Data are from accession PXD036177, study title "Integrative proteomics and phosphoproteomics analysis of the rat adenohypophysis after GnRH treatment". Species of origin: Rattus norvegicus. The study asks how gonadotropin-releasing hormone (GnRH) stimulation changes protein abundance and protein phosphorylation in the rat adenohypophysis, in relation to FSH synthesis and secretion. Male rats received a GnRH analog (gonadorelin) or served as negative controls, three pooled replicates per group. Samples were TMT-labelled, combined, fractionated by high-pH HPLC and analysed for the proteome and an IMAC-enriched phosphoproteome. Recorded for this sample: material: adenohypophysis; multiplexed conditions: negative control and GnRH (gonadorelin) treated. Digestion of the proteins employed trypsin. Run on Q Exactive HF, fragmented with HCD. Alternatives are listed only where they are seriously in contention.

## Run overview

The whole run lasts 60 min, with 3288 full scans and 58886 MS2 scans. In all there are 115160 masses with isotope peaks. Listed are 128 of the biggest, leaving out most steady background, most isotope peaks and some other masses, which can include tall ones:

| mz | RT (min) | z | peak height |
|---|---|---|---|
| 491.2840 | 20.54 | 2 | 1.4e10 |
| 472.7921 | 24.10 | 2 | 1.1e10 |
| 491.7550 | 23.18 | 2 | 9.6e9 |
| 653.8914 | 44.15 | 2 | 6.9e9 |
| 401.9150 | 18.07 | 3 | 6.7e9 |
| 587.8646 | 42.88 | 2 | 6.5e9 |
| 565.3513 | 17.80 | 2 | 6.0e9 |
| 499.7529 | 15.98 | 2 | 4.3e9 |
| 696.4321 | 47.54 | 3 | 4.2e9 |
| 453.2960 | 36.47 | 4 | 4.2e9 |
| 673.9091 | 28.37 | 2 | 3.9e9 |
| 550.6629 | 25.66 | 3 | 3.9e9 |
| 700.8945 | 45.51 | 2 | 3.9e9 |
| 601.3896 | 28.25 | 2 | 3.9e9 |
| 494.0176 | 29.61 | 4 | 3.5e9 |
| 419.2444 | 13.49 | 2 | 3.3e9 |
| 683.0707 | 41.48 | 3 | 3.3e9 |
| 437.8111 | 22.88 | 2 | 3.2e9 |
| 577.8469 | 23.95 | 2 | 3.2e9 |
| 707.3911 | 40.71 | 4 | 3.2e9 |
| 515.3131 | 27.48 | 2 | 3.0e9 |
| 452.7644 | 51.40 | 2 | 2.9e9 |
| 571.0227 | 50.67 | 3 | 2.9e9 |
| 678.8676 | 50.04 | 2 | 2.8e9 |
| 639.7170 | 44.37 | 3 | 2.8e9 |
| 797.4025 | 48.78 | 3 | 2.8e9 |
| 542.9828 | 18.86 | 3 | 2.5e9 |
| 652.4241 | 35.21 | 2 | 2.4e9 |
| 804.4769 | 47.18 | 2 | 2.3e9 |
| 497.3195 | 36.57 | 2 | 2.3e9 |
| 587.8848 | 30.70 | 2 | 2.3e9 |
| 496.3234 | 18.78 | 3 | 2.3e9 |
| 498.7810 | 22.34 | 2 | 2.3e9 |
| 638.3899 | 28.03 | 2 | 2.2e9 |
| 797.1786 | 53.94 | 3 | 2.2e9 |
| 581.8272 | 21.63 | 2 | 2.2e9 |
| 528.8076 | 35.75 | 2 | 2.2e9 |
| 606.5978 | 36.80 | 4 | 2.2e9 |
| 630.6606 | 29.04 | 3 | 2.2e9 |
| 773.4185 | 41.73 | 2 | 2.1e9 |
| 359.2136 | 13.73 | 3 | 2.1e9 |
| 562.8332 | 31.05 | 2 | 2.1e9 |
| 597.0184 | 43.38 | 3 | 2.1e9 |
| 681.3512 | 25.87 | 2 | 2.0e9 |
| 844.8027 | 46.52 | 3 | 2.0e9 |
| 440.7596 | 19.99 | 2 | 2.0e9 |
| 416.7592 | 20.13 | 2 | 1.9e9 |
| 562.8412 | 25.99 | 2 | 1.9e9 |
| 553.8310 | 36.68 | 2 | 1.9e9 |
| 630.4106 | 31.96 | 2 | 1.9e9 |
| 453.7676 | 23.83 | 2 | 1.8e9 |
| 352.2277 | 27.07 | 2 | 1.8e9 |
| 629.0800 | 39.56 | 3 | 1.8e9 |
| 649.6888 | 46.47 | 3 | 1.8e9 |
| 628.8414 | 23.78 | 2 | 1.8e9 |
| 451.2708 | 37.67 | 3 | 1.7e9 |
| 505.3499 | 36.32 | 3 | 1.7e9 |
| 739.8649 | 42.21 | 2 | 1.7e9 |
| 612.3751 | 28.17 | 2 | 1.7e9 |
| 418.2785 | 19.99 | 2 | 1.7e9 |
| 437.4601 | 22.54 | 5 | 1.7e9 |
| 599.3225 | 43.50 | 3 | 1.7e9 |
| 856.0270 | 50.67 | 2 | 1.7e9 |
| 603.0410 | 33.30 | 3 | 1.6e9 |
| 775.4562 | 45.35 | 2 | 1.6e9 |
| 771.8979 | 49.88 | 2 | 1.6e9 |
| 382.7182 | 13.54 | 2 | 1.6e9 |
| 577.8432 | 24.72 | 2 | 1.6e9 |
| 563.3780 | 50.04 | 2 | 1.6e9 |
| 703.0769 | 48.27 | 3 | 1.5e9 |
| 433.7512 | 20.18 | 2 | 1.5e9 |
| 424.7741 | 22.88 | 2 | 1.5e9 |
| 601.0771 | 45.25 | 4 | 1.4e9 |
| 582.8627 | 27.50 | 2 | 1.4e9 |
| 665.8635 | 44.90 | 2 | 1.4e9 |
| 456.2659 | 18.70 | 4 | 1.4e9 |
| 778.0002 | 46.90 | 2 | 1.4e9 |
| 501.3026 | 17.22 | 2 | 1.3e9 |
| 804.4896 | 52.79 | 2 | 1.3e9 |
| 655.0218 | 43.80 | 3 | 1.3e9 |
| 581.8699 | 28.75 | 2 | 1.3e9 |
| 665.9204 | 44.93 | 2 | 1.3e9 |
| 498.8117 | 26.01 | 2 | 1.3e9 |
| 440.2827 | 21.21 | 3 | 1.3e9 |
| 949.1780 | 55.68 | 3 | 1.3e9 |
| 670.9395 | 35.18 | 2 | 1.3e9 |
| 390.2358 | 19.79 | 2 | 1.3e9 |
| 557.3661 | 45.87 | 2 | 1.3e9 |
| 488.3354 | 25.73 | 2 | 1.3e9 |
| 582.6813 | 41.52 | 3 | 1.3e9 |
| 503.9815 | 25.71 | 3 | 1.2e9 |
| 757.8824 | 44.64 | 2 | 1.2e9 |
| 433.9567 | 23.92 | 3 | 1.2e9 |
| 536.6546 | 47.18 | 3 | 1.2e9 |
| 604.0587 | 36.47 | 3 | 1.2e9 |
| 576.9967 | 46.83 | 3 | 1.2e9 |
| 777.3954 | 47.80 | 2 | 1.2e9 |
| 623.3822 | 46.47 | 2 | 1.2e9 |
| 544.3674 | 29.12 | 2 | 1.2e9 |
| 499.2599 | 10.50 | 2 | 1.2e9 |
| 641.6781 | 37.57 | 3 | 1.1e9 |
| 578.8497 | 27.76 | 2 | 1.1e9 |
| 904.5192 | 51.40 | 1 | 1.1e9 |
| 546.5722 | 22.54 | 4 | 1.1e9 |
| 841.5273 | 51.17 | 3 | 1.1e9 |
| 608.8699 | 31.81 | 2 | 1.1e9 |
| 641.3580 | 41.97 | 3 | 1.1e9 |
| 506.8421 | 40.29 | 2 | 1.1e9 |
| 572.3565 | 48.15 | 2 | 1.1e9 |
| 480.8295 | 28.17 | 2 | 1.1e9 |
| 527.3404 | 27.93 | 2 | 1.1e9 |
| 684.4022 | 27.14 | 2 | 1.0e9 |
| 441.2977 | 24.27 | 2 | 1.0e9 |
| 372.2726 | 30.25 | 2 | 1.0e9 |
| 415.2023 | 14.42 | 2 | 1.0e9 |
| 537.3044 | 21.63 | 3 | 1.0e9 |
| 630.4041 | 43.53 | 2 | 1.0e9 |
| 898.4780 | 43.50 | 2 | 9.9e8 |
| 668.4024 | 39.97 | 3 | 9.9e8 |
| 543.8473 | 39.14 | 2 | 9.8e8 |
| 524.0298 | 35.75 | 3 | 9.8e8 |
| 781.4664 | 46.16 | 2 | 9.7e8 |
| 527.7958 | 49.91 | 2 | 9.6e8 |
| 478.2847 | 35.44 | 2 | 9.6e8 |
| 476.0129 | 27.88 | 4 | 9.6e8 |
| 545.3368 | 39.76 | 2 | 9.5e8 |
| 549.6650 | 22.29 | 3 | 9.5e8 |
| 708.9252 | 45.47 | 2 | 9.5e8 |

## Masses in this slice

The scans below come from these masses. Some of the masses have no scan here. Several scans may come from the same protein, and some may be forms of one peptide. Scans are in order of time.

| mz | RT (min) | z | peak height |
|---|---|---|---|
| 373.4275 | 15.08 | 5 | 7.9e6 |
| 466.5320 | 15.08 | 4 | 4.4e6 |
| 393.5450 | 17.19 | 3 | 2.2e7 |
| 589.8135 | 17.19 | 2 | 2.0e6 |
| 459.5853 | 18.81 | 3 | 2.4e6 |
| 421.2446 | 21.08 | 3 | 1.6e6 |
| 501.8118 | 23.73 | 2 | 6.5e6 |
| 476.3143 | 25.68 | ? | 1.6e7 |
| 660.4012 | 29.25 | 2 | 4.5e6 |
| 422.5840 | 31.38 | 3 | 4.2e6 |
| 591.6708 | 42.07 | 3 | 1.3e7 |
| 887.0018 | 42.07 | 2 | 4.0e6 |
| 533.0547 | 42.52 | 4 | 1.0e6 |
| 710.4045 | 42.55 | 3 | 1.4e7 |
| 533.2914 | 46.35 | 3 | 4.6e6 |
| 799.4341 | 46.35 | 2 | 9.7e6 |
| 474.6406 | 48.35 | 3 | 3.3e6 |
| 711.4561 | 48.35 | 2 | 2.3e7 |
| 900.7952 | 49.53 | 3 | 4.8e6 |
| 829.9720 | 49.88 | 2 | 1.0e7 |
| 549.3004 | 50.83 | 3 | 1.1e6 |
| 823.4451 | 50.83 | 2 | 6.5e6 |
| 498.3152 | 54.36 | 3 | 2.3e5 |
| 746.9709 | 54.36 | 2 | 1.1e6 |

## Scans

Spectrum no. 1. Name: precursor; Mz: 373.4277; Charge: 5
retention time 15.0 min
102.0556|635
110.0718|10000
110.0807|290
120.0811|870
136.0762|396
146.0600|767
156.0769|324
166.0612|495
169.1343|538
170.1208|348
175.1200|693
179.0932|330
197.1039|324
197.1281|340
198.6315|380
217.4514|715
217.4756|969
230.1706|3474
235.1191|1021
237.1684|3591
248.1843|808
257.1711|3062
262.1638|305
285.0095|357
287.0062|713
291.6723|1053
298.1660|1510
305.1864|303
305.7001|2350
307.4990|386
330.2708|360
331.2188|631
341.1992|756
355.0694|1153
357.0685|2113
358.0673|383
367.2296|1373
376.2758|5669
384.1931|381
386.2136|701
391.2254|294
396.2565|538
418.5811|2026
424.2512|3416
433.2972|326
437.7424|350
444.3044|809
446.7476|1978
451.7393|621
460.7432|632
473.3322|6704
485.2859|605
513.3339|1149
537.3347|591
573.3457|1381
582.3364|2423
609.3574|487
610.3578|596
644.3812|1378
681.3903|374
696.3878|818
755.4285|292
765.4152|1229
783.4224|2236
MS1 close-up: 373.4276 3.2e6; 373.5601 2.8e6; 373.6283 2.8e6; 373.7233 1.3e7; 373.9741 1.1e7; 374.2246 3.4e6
Rank 1: (+229.16)-TLEAHK(+229.16)DPHK(+229.16)
Reliability: 99%
Protein: CLIP-associating protein 2 (Clasp2, Q99JD4)
Assignments:
  110.0718 H immonium
  376.2758 y1
  230.1706 intact tag
  257.1711 y2++
  305.7001 y3++
  418.5811 b7+++
  573.3457 b3
  644.3812 b4
  513.3339 y2
  444.3044 b2
  102.0556 E immonium
  331.2188 b1
  681.3903 internal AHK(+229.16)D
  391.2254 b5++

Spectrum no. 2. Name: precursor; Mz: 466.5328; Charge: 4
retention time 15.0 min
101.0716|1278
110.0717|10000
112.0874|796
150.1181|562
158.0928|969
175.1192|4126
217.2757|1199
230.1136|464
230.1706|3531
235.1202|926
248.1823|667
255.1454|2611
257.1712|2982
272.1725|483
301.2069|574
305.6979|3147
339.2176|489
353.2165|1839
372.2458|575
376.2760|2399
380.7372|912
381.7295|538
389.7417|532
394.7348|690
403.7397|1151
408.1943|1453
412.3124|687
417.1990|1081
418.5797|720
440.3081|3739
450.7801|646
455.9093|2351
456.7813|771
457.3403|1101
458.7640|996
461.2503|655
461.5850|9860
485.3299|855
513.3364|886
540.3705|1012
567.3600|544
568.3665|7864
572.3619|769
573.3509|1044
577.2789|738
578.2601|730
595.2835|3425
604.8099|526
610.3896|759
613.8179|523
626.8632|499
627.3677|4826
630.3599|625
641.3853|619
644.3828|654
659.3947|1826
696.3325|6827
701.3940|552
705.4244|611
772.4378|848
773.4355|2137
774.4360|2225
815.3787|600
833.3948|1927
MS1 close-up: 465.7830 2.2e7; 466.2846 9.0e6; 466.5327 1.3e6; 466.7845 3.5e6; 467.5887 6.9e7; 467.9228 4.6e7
Same neutral mass as scan 1, in a different charge state and at about the same time. The peaks in common include scan 1's b3, b4, b7+++, y1, y2, y2++ and y3++.
Rank 1: (+229.16)-TLEAHK(+229.16)DPHK(+229.16)
Reliability: 98%
Protein: CLIP-associating protein 2 (Clasp2, Q99JD4)
Assignments:
  110.0717 H immonium
  627.3677 b7++
  230.1706 intact tag
  305.6979 y3++
  257.1712 y2++
  376.2760 y1
  573.3509 b3
  513.3364 y2
  610.3896 y3
  418.5797 b7+++
  644.3828 b4

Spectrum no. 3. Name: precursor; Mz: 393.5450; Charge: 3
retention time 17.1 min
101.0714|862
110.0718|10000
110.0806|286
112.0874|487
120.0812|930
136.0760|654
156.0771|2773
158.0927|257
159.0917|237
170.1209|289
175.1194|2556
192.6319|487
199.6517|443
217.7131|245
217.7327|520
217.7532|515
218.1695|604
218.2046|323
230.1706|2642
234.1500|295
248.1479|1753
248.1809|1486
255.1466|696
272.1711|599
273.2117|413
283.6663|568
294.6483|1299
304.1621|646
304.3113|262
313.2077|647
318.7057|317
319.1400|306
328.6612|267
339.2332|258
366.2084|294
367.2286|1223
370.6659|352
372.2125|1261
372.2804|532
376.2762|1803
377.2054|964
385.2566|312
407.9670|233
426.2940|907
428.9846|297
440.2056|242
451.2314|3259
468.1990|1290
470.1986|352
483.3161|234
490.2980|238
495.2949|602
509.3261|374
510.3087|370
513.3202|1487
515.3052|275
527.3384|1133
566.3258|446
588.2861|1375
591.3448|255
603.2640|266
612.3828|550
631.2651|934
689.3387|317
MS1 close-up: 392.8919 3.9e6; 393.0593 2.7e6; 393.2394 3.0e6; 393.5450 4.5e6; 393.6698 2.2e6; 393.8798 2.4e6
Rank 1: (+229.16)-M(+15.99)ITHFER
Reliability: 99%
Protein: Transmembrane protein 87A (Predicted) (Tmem87a, A6HPI7)
Assignments:
  110.0718 H immonium
  451.2314 y3
  230.1706 intact tag
  175.1194 y1
  588.2861 y4
  294.6483 y4++
  372.2125 precursor-CH4SO+++
  527.3384 b3-CH4SO
  377.2054 b1
  120.0812 F immonium
  426.2940 b2-CH4SO
  304.1621 y2
  112.0874 R-NH3 immonium
  689.3387 y5
  158.0927 y1-NH3
  591.3448 b3

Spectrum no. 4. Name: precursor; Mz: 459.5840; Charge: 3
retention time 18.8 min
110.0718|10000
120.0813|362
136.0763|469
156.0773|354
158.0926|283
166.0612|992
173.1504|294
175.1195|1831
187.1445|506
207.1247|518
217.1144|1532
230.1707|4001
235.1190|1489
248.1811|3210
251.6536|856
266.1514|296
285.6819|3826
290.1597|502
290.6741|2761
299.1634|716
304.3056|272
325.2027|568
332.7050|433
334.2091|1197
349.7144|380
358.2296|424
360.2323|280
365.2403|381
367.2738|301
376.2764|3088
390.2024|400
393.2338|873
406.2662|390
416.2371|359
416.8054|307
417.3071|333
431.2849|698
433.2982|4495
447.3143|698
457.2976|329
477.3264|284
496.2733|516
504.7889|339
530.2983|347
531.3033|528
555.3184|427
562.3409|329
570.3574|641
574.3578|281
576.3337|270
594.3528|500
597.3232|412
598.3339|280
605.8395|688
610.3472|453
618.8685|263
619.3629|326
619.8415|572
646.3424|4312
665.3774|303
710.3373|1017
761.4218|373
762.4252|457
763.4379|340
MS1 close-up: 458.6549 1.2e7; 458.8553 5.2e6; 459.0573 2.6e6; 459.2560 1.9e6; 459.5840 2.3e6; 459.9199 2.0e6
Rank 1: unassigned

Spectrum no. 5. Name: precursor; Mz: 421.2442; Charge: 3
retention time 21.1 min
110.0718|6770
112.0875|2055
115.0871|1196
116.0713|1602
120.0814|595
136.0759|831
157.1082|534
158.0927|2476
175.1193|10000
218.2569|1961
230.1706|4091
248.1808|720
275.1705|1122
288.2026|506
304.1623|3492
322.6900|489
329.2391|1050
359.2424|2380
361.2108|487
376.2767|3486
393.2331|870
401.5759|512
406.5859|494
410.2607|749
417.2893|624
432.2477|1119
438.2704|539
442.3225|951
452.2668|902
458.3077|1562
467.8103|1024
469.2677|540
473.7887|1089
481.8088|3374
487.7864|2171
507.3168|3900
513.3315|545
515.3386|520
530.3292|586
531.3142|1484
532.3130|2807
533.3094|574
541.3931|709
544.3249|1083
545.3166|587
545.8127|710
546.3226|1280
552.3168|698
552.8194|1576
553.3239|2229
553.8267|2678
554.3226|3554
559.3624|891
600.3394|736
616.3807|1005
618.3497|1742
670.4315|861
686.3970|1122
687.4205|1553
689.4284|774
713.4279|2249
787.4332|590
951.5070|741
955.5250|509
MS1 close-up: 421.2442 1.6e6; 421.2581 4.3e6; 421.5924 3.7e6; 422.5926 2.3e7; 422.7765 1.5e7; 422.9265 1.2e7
Rank 1: (+229.16)-MAVSHMK(+229.16)
Reliability: 99%
Protein: Aryl hydrocarbon receptor nuclear translocator (Arnt, P41739) (or a close relative)
Assignments:
  110.0718 H immonium
  230.1706 intact tag
  507.3168 y2
  376.2767 y1
  618.3497 b4
  531.3142 b3
  432.2477 b2
  600.3394 b4-H2O
  322.6900 y3++
  361.2108 b1
Likely co-fragmented peptide: (+229.16)-YRPGTVALR, 3+, precursor 421.26. Ions: y1 175.1193, y2 288.2026, y3 359.2424, y4 458.3077, y6 616.3807, y7 713.4279

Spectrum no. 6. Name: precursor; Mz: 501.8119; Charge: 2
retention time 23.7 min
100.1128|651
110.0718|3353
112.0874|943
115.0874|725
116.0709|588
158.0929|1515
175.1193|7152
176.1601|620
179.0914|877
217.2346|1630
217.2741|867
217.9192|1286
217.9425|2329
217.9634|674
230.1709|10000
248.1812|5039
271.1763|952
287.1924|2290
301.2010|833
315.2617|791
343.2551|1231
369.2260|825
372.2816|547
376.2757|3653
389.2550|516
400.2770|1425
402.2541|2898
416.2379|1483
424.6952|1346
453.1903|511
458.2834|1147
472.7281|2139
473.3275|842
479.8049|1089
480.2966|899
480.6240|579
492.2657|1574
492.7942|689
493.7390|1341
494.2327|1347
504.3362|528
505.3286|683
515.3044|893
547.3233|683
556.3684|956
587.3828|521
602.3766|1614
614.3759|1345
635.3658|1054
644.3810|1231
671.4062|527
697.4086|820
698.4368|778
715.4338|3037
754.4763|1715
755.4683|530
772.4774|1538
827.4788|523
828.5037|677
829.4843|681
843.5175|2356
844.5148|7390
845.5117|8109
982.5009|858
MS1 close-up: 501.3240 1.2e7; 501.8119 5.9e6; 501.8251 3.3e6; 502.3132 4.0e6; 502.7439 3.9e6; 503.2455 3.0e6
Rank 1: (+229.16)-GEVVTIR
Reliability: 90%
Protein: GOLD domain-containing protein (Tmed8, A0ABK0M1P8)
Assignments:
  230.1709 intact tag
  175.1193 y1
  287.1924 b1
  158.0929 y1-NH3
  416.2379 b2
  614.3759 b4
  271.1763 y2-NH3
  112.0874 R-NH3 immonium
  515.3044 b3
  697.4086 b5-H2O
  828.5037 b6
  587.3828 y5
  389.2550 y3

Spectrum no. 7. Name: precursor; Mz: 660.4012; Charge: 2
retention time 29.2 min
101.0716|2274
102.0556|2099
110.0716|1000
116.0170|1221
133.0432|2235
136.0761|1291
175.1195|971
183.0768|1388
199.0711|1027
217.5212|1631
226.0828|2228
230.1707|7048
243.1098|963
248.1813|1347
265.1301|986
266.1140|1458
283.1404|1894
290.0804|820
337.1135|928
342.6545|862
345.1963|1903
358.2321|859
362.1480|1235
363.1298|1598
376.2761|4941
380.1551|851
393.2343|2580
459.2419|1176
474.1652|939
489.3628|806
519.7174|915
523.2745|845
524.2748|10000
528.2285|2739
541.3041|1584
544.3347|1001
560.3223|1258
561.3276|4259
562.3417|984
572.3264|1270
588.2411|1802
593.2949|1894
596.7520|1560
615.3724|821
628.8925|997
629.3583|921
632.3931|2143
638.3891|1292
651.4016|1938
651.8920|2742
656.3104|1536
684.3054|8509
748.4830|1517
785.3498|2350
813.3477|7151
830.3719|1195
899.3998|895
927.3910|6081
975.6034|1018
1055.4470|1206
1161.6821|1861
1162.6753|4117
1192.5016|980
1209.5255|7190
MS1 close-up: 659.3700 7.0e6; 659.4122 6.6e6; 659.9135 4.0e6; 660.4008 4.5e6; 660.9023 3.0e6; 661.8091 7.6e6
Rank 1: (+229.16)-DNLGTTIK(+229.16)
Reliability: 90%
Protein: Integrator complex subunit 1 (Ints1, F1M8D7)
Assignments:
  230.1707 intact tag
  376.2761 y1
  651.8920 precursor-NH3++
  651.4016 precursor-H2O++
  345.1963 b1
  748.4830 y5
  572.3264 b3
  459.2419 b2
  975.6034 y7
  544.3347 a3
  489.3628 y2

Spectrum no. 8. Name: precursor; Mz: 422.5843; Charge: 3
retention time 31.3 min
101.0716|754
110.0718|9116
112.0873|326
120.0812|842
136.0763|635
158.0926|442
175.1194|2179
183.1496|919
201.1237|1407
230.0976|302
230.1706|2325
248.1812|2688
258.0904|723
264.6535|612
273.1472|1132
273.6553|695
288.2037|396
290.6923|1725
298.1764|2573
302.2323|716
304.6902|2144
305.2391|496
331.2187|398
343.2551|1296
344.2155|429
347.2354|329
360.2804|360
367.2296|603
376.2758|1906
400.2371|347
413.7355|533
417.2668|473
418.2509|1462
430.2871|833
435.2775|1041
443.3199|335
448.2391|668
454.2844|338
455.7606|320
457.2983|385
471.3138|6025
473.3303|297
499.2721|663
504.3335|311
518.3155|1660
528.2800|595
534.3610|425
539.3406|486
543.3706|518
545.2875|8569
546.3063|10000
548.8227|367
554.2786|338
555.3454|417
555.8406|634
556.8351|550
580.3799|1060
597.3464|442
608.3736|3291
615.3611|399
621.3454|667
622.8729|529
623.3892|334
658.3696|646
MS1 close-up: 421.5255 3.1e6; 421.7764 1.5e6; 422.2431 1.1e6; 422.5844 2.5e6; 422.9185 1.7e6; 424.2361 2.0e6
Rank 1: (+229.16)-LQHLPC(+57.02)LR
Reliability: 99%
Protein: Microtubule-associated protein 1S (Map1s, P0C5W1)
Assignments:
  110.0718 H immonium
  545.2875 y4
  471.3138 b2
  608.3736 b3
  230.1706 intact tag
  175.1194 y1
  304.6902 b3++
  343.2551 b1
  273.1472 y4++
  580.3799 a3
  101.0716 Q immonium
  258.0904 internal PC(+57.02)
  448.2391 y3
  658.3696 y5
  158.0926 y1-NH3
  288.2037 y2
  454.2844 b2-NH3
  443.3199 a2
  112.0873 R-NH3 immonium
  230.0976 internal PC(+57.02)-CO

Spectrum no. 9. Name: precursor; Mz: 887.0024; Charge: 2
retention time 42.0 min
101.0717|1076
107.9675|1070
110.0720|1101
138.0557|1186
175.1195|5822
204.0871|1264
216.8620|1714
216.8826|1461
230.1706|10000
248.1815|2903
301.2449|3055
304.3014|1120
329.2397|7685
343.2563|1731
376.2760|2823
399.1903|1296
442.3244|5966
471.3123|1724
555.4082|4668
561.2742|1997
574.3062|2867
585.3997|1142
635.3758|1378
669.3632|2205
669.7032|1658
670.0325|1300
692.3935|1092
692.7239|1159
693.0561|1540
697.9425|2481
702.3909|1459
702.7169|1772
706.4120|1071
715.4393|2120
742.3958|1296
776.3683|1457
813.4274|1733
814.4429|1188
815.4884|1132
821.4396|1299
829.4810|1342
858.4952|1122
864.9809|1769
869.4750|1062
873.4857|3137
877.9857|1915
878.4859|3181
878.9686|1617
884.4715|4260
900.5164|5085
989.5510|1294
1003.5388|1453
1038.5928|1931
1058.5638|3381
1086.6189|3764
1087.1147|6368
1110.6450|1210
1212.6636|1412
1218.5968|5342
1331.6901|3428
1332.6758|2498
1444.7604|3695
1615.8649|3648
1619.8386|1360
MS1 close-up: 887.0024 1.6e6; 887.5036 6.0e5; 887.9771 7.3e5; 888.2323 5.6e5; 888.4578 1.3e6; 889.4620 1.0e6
Rank 1: (+229.16)-VLLC(+57.02)GGAPLSATTQR
Reliability: 99%
Protein: Fatty acid CoA ligase Acsl3 (Acsl3, Q63151)
Assignments:
  230.1706 intact tag
  329.2397 b1
  442.3244 b2
  175.1195 y1
  1218.5968 y12
  900.5164 b7
  555.4082 b3
  1444.7604 y14
  1331.6901 y13
  1058.5638 y11
  878.4859 precursor-NH3++
  873.4857 y8
  301.2449 a1
  715.4393 b4
  877.9857 precursor-H2O++
  829.4810 b6
  1110.6450 b9
  101.0717 Q immonium

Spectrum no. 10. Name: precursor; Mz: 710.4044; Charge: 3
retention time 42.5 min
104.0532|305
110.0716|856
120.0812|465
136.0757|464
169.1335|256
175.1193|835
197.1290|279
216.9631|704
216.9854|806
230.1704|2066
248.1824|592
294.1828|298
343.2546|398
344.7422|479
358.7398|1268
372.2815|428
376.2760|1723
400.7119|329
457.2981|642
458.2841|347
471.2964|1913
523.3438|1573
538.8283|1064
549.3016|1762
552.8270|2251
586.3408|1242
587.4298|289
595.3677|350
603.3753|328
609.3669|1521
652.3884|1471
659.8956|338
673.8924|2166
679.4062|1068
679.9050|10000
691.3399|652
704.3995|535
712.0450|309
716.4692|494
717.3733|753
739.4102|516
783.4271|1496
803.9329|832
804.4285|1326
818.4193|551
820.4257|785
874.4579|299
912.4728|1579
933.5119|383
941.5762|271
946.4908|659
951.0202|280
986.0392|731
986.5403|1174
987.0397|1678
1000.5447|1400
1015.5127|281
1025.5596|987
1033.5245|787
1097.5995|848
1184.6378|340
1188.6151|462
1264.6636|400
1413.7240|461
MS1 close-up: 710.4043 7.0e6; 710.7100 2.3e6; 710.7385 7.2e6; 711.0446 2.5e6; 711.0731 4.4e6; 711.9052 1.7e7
Rank 1: (+229.16)-K(+229.16)EPQYLEMEFK(+229.16)
Reliability: 99%
Protein: Integrator complex subunit 1 (Ints1, F1M8D7)
Assignments:
  552.8270 b5++
  673.8924 b7++
  230.1704 intact tag
  471.2964 b4++
  376.2760 y1
  912.4728 y5
  523.3438 y2
  609.3669 b6++
  783.4271 y4
  652.3884 y3
  804.4285 b9++ isotope
  358.7398 b2++
  1025.5596 y6
  803.9329 b9++
  704.3995 precursor-H2O+++
  739.4102 b8++
  716.4692 b2
  120.0812 F immonium
  136.0757 Y immonium
  1188.6151 y7
  1413.7240 y9
  104.0532 M immonium
  587.4298 b1
  941.5762 b4

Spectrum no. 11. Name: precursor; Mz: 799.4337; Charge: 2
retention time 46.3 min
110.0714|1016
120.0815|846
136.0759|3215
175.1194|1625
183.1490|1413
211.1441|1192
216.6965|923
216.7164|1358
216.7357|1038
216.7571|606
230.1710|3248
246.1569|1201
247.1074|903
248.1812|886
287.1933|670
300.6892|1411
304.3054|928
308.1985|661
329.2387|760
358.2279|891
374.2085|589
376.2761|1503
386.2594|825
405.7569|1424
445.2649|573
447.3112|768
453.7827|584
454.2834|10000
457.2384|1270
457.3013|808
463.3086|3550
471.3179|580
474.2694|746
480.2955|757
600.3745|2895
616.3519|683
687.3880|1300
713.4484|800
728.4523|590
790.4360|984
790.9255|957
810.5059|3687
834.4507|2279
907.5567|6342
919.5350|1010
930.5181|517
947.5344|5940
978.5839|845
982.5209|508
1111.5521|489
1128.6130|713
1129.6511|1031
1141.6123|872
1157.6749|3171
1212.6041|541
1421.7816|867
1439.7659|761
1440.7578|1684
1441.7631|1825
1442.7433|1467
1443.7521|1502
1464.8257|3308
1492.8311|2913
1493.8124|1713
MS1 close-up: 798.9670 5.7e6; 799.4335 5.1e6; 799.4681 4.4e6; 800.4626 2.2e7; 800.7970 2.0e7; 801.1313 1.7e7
Rank 1: (+229.16)-GVTEAIQNFSFR
Reliability: 90%
Protein: CLIP-associating protein 2 (Clasp2, Q99JD4)
Assignments:
  230.1710 intact tag
  175.1194 y1
  687.3880 b5
  790.4360 precursor-H2O++
  790.9255 precursor-NH3++
  120.0815 F immonium
  386.2594 b2
  616.3519 b4
  287.1933 b1
  1212.6041 y10
  982.5209 y8
  1111.5521 y9

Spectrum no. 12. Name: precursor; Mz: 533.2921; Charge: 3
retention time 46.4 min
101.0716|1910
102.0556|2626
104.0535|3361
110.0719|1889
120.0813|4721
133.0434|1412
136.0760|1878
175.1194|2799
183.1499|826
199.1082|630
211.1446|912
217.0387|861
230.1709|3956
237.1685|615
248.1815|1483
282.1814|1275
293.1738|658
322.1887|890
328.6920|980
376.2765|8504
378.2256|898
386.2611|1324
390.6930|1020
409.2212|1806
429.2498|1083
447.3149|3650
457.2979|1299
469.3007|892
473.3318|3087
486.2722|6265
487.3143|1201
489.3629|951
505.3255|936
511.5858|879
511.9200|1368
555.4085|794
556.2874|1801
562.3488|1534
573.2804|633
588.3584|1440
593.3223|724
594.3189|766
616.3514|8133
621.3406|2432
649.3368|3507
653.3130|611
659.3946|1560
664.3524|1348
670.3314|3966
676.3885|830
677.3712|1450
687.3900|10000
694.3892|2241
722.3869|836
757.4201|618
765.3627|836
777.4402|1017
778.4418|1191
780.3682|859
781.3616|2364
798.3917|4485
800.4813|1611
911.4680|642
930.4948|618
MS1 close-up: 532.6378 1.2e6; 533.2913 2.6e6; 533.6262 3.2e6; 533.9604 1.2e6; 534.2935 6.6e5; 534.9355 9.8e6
The same neutral mass as scan 11, at another charge and at about the same time. Recurring here: that scan's b2, b4, b5 and y1.
Rank 1: (+229.16)-GVTEAIQNFSFR
Reliability: 99%
Protein: CLIP-associating protein 2 (Clasp2, Q99JD4)
Assignments:
  687.3900 b5
  616.3514 b4
  120.0813 F immonium
  798.3917 y6
  670.3314 y5
  230.1709 intact tag
  175.1194 y1
  102.0556 E immonium
  781.3616 y6-NH3
  101.0716 Q immonium
  409.2212 y3
  556.2874 y4
  800.4813 b6
  659.3946 a5
  588.3584 a4
  386.2611 b2
  487.3143 b3
  390.6930 y6-H2O++
  469.3007 b3-H2O
  322.1887 y2
  911.4680 y7

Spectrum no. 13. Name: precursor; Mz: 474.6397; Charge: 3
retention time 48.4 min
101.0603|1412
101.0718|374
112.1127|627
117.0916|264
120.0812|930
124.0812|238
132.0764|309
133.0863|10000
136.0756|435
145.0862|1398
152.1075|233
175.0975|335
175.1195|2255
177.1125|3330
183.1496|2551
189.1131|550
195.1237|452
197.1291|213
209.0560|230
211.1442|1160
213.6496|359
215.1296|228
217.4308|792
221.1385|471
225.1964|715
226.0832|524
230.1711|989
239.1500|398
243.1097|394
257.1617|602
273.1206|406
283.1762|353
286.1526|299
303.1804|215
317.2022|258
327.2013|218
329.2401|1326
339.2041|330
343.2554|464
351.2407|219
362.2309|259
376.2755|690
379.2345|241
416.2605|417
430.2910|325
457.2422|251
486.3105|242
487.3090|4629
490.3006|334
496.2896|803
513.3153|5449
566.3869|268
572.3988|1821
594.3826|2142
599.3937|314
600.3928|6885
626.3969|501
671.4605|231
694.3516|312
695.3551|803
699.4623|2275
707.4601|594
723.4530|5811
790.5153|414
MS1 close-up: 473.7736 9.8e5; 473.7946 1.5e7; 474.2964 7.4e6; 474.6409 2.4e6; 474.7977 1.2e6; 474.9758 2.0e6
Rank 1: (+229.16)-SLGIVPLPLQR
Reliability: 99%
Protein: Microtubule-associated protein 1S (Map1s, P0C5W1)
Assignments:
  600.3928 b4
  723.4530 y6
  513.3153 y4
  487.3090 b3
  183.1496 internal PL-CO
  699.4623 b5
  175.1195 y1
  572.3988 a4
  211.1442 internal PL
  230.1711 intact tag
  496.2896 y4-NH3
  257.1617 y4++
  626.3969 y5
  416.2605 y3
  101.0718 Q immonium
  339.2041 internal PLQ
  430.2910 b2
  286.1526 y2-NH3
  362.2309 y6++
  317.2022 b1
  303.1804 y2
  197.1291 internal VP

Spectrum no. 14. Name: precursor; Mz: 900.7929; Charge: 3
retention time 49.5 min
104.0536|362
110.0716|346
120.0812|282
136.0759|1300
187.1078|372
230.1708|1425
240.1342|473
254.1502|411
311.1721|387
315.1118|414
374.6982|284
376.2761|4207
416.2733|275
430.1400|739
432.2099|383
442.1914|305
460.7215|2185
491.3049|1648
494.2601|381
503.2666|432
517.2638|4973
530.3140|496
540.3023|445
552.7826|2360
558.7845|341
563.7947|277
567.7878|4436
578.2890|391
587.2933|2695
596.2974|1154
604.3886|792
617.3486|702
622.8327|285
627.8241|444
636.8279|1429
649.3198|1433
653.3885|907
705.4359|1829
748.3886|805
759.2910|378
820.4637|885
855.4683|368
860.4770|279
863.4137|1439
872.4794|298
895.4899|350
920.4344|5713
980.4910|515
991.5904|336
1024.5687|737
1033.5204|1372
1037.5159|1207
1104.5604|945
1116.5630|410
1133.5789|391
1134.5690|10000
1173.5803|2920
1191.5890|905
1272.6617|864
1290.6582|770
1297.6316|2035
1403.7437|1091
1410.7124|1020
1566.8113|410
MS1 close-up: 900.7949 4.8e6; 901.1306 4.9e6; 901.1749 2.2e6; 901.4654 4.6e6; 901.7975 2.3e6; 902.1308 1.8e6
Rank 1: (+229.16)-SVNSMDGLASVLYPGC(+57.02)DTLDK(+229.16)
Reliability: 99%
Protein: Fatty acid CoA ligase Acsl3 (Acsl3, Q63151)
Assignments:
  1134.5690 y8
  920.4344 b7
  567.7878 y8++
  376.2761 y1
  1173.5803 b10-H2O
  1297.6316 y9
  705.4359 y4
  491.3049 y2
  863.4137 b6
  649.3198 y9++
  230.1708 intact tag
  1033.5204 b8
  136.0759 Y immonium
  1037.5159 y7
  1403.7437 b12
  1410.7124 y10
  1104.5604 b9
  1191.5890 b10
  820.4637 y5
  748.3886 b5
  604.3886 y3
  1290.6582 b11
  430.1400 internal PGC(+57.02)D
  617.3486 b4
  980.4910 y6
  530.3140 b3
  315.1118 internal PGC(+57.02)
  1566.8113 b13
  1116.5630 y8-H2O
  187.1078 internal SV
  104.0536 M immonium
  558.7845 y8-H2O++
  416.2733 b2

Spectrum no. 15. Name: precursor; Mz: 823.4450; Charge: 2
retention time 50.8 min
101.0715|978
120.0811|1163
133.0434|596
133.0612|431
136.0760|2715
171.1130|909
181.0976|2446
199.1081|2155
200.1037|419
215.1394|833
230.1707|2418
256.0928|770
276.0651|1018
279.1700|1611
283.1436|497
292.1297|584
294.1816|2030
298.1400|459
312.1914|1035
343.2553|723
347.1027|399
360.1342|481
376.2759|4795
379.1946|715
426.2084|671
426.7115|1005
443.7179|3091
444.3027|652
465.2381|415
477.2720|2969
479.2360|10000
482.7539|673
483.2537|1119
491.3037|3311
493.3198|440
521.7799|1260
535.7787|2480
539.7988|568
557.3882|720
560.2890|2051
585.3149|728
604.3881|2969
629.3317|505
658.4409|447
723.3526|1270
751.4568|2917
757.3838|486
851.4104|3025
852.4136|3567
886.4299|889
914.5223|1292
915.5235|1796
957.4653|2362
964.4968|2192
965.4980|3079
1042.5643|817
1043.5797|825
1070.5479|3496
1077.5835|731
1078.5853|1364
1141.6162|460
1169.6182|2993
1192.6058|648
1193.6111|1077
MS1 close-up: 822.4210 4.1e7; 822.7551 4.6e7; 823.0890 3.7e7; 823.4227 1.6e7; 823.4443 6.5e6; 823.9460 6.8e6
Rank 1: (+229.16)-FDHGAEAIVPTLF
Reliability: 99%
Protein: CLIP-associating protein 2 (Clasp2, Q99JD4)
Assignments:
  479.2360 b7++
  1070.5479 b8
  443.7179 b6++
  1169.6182 b9
  477.2720 y4
  535.7787 b8++
  230.1707 intact tag
  957.4653 b7
  294.1816 internal PTL-H2O
  279.1700 y2
  120.0811 F immonium
  312.1914 internal PTL
  886.4299 b6
  585.3149 b9++
  629.3317 b3
  757.3838 b5
  1141.6162 a9

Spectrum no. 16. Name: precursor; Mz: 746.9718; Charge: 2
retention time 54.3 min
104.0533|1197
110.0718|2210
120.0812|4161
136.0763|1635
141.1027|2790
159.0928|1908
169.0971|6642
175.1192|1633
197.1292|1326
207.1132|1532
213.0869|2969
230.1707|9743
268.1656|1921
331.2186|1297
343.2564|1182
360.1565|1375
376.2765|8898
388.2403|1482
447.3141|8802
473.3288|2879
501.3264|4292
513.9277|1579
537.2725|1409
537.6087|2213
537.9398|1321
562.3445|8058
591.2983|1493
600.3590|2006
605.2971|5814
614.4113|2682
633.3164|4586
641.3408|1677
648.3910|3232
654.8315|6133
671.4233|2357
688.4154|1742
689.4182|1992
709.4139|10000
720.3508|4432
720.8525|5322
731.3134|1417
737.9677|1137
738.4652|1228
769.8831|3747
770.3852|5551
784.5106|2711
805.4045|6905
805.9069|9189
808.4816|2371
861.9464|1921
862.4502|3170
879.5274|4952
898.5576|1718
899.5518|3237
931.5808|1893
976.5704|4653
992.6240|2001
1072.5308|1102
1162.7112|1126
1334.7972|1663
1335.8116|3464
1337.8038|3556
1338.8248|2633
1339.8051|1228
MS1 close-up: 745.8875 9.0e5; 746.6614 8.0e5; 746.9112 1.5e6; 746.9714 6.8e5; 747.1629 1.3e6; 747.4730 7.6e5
Rank 1: (+229.16)-TGLLGIFWK(+229.16)
Reliability: 99%
Protein: Protein kish (Tmem167a, A6I4N8)
Assignments:
  709.4139 y3
  230.1707 intact tag
  376.2765 y1
  562.3445 y2
  879.5274 y5
  501.3264 b3
  120.0812 F immonium
  473.3288 a3
  784.5106 b6
  614.4113 b4
  671.4233 b5
  992.6240 y6
  159.0928 W immonium
  931.5808 b7
  388.2403 b2
  331.2186 b1
  738.4652 precursor-NH3++
  737.9677 precursor-H2O++
  1162.7112 y8

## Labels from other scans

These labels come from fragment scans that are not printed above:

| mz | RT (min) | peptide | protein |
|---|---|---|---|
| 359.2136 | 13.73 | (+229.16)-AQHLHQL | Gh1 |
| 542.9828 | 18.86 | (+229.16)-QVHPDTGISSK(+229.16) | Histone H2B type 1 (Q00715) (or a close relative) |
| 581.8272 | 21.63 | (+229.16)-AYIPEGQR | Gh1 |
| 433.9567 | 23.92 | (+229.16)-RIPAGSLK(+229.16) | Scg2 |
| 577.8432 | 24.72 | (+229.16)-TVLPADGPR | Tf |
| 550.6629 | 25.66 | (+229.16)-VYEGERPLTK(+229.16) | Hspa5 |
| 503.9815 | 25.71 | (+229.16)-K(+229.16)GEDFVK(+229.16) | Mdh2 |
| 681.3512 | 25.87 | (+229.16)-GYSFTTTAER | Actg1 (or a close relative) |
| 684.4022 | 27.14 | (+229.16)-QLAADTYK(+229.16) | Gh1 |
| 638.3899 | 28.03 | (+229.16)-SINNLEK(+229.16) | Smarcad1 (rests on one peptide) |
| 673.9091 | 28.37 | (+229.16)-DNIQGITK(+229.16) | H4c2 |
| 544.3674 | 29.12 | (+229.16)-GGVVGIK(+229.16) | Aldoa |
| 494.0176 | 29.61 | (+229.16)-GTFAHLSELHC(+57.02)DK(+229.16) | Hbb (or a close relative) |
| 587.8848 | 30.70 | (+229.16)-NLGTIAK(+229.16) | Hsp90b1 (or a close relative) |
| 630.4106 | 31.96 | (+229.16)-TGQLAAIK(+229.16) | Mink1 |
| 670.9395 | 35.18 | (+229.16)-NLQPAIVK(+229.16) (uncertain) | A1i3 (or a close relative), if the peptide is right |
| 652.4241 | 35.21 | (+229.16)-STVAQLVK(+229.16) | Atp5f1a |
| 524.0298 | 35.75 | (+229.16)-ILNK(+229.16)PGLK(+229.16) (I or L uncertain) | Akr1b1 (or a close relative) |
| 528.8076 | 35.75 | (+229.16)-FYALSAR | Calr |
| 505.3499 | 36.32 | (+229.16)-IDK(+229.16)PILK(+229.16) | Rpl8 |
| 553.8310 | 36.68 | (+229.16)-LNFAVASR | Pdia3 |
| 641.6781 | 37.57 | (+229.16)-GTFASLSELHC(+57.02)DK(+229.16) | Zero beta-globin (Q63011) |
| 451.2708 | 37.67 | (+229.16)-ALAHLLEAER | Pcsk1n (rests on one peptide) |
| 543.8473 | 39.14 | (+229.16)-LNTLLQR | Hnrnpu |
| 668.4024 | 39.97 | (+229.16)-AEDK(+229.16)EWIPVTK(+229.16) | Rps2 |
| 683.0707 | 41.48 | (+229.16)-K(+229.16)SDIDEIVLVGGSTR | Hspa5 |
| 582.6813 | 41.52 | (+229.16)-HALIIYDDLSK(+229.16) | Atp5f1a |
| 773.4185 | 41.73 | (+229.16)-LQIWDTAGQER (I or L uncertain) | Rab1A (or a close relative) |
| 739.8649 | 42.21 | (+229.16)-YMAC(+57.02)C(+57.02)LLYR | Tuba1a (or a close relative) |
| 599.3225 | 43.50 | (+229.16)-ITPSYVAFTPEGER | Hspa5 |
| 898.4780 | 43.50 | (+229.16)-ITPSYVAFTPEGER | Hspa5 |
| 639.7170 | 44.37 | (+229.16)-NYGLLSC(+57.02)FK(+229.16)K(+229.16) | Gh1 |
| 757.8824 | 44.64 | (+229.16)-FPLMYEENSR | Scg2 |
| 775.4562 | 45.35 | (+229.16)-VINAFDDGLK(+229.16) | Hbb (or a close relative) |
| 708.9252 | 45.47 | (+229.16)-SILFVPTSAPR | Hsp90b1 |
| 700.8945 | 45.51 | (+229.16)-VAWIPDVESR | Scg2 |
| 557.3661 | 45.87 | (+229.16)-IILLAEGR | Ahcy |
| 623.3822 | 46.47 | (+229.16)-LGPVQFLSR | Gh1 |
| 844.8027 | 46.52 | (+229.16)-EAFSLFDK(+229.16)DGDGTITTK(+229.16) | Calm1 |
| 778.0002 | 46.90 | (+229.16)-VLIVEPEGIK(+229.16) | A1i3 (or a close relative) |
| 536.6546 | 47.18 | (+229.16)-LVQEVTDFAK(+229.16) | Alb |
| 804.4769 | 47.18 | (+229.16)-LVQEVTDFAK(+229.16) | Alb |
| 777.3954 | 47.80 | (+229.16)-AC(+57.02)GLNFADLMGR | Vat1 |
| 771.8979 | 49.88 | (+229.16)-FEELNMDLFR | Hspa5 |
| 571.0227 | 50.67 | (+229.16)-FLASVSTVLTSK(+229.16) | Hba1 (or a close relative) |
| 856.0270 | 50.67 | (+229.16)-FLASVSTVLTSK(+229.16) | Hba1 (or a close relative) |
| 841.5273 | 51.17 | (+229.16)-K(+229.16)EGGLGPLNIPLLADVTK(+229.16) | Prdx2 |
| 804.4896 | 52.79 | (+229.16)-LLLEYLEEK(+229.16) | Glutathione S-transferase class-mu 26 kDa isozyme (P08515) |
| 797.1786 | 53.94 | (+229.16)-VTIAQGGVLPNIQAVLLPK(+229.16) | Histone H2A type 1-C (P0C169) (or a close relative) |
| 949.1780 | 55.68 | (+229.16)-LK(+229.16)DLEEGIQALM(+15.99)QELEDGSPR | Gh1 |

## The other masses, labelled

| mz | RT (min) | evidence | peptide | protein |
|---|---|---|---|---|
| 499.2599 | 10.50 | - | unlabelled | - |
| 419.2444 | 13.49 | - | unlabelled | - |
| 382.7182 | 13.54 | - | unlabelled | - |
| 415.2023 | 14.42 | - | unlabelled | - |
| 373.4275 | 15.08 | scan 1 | (+229.16)-TLEAHK(+229.16)DPHK(+229.16) | Clasp2 |
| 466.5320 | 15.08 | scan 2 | (+229.16)-TLEAHK(+229.16)DPHK(+229.16) | Clasp2 |
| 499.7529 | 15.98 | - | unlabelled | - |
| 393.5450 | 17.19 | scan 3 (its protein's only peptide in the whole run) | (+229.16)-M(+15.99)ITHFER | Tmem87a (rests on one peptide) |
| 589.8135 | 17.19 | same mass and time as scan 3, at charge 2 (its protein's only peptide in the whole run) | (+229.16)-M(+15.99)ITHFER | Tmem87a (rests on one peptide) |
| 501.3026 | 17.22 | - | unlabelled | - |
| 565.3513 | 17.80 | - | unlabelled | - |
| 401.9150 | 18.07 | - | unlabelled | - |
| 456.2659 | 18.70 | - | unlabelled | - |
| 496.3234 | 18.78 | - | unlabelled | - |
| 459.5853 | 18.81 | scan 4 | unlabelled | - |
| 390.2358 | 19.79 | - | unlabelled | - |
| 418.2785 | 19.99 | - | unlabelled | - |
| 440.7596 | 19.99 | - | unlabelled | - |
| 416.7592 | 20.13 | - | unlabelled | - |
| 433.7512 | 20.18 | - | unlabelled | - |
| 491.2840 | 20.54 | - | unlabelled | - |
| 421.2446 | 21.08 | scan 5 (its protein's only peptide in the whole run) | (+229.16)-MAVSHMK(+229.16) | Arnt (or a close relative) (rests on one peptide) |
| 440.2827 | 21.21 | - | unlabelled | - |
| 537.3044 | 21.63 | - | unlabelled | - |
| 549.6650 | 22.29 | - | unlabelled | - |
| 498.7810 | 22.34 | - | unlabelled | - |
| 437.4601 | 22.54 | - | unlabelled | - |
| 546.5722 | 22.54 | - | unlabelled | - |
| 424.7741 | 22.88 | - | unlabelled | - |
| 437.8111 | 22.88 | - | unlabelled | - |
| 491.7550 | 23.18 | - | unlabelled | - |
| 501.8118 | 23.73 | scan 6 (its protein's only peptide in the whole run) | (+229.16)-GEVVTIR | Tmed8 (rests on one peptide) |
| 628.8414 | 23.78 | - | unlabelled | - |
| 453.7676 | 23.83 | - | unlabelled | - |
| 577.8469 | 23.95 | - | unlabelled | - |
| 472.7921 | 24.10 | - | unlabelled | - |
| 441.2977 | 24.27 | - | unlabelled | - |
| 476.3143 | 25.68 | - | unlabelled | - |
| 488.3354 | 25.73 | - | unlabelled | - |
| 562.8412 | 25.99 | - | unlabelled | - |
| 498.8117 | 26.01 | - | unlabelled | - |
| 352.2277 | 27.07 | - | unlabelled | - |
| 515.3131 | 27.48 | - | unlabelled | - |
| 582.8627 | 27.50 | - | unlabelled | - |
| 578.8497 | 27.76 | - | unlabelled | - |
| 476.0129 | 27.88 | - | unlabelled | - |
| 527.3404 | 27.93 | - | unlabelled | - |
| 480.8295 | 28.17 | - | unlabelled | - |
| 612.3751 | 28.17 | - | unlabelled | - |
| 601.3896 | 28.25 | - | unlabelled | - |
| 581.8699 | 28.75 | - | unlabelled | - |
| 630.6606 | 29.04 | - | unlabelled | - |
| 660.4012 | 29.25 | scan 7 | (+229.16)-DNLGTTIK(+229.16) | Ints1 |
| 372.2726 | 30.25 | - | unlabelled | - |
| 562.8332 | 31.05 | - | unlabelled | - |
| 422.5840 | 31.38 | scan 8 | (+229.16)-LQHLPC(+57.02)LR | Map1s |
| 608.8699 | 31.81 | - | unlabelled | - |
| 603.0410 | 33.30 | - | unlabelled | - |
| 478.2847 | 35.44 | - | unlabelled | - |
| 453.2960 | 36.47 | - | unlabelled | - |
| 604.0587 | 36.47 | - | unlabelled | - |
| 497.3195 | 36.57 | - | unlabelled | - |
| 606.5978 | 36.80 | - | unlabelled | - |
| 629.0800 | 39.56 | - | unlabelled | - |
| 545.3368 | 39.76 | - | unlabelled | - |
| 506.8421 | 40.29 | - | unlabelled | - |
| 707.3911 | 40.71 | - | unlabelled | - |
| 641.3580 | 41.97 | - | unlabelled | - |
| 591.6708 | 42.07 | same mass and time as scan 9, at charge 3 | (+229.16)-VLLC(+57.02)GGAPLSATTQR | Acsl3 |
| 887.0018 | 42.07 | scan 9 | (+229.16)-VLLC(+57.02)GGAPLSATTQR | Acsl3 |
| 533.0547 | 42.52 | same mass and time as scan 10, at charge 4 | (+229.16)-K(+229.16)EPQYLEMEFK(+229.16) | Ints1 |
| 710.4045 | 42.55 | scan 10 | (+229.16)-K(+229.16)EPQYLEMEFK(+229.16) | Ints1 |
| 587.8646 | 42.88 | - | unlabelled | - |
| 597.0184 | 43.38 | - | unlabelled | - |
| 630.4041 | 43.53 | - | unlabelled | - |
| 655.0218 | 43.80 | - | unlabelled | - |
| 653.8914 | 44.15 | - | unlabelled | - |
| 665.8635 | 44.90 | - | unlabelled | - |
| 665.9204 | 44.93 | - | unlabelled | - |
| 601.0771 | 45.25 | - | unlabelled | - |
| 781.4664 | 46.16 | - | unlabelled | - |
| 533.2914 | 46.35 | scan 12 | (+229.16)-GVTEAIQNFSFR | Clasp2 |
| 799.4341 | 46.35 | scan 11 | (+229.16)-GVTEAIQNFSFR | Clasp2 |
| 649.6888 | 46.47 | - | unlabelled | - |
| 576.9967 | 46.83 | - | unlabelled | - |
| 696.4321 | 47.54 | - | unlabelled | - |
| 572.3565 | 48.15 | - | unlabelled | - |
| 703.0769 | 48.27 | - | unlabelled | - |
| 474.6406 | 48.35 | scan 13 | (+229.16)-SLGIVPLPLQR | Map1s |
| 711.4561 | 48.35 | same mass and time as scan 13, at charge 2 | (+229.16)-SLGIVPLPLQR | Map1s |
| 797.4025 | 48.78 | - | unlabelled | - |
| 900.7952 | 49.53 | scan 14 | (+229.16)-SVNSMDGLASVLYPGC(+57.02)DTLDK(+229.16) | Acsl3 |
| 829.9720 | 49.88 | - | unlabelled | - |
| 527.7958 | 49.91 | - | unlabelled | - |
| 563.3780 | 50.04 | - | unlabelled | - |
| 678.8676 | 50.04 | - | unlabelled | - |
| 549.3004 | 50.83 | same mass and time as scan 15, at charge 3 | (+229.16)-FDHGAEAIVPTLF | Clasp2 |
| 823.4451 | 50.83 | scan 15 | (+229.16)-FDHGAEAIVPTLF | Clasp2 |
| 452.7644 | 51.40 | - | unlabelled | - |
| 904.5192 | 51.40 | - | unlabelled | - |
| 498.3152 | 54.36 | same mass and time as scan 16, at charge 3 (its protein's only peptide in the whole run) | (+229.16)-TGLLGIFWK(+229.16) | Tmem167a (rests on one peptide) |
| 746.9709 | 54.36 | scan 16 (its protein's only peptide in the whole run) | (+229.16)-TGLLGIFWK(+229.16) | Tmem167a (rests on one peptide) |

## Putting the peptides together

- Scans 1, 2, 11, 12 and 15: 3 peptides of CLIP-associating protein 2 (Clasp2, Q99JD4). These scans cover residues 177-189, 935-946 and 1140-1149 of its 1286 residues.
- Scans 7 and 10: 2 peptides of Integrator complex subunit 1 (Ints1, F1M8D7). These scans cover residues 465-472 and 553-563 of its 2221 residues.
- Scans 8 and 13: 2 peptides of Microtubule-associated protein 1S (Map1s, P0C5W1). These scans cover residues 357-367 and 438-445 of its 972 residues.
- Scans 9 and 14: 2 peptides of Fatty acid CoA ligase Acsl3 (Acsl3, Q63151). These scans cover residues 70-90 and 447-461 of its 720 residues.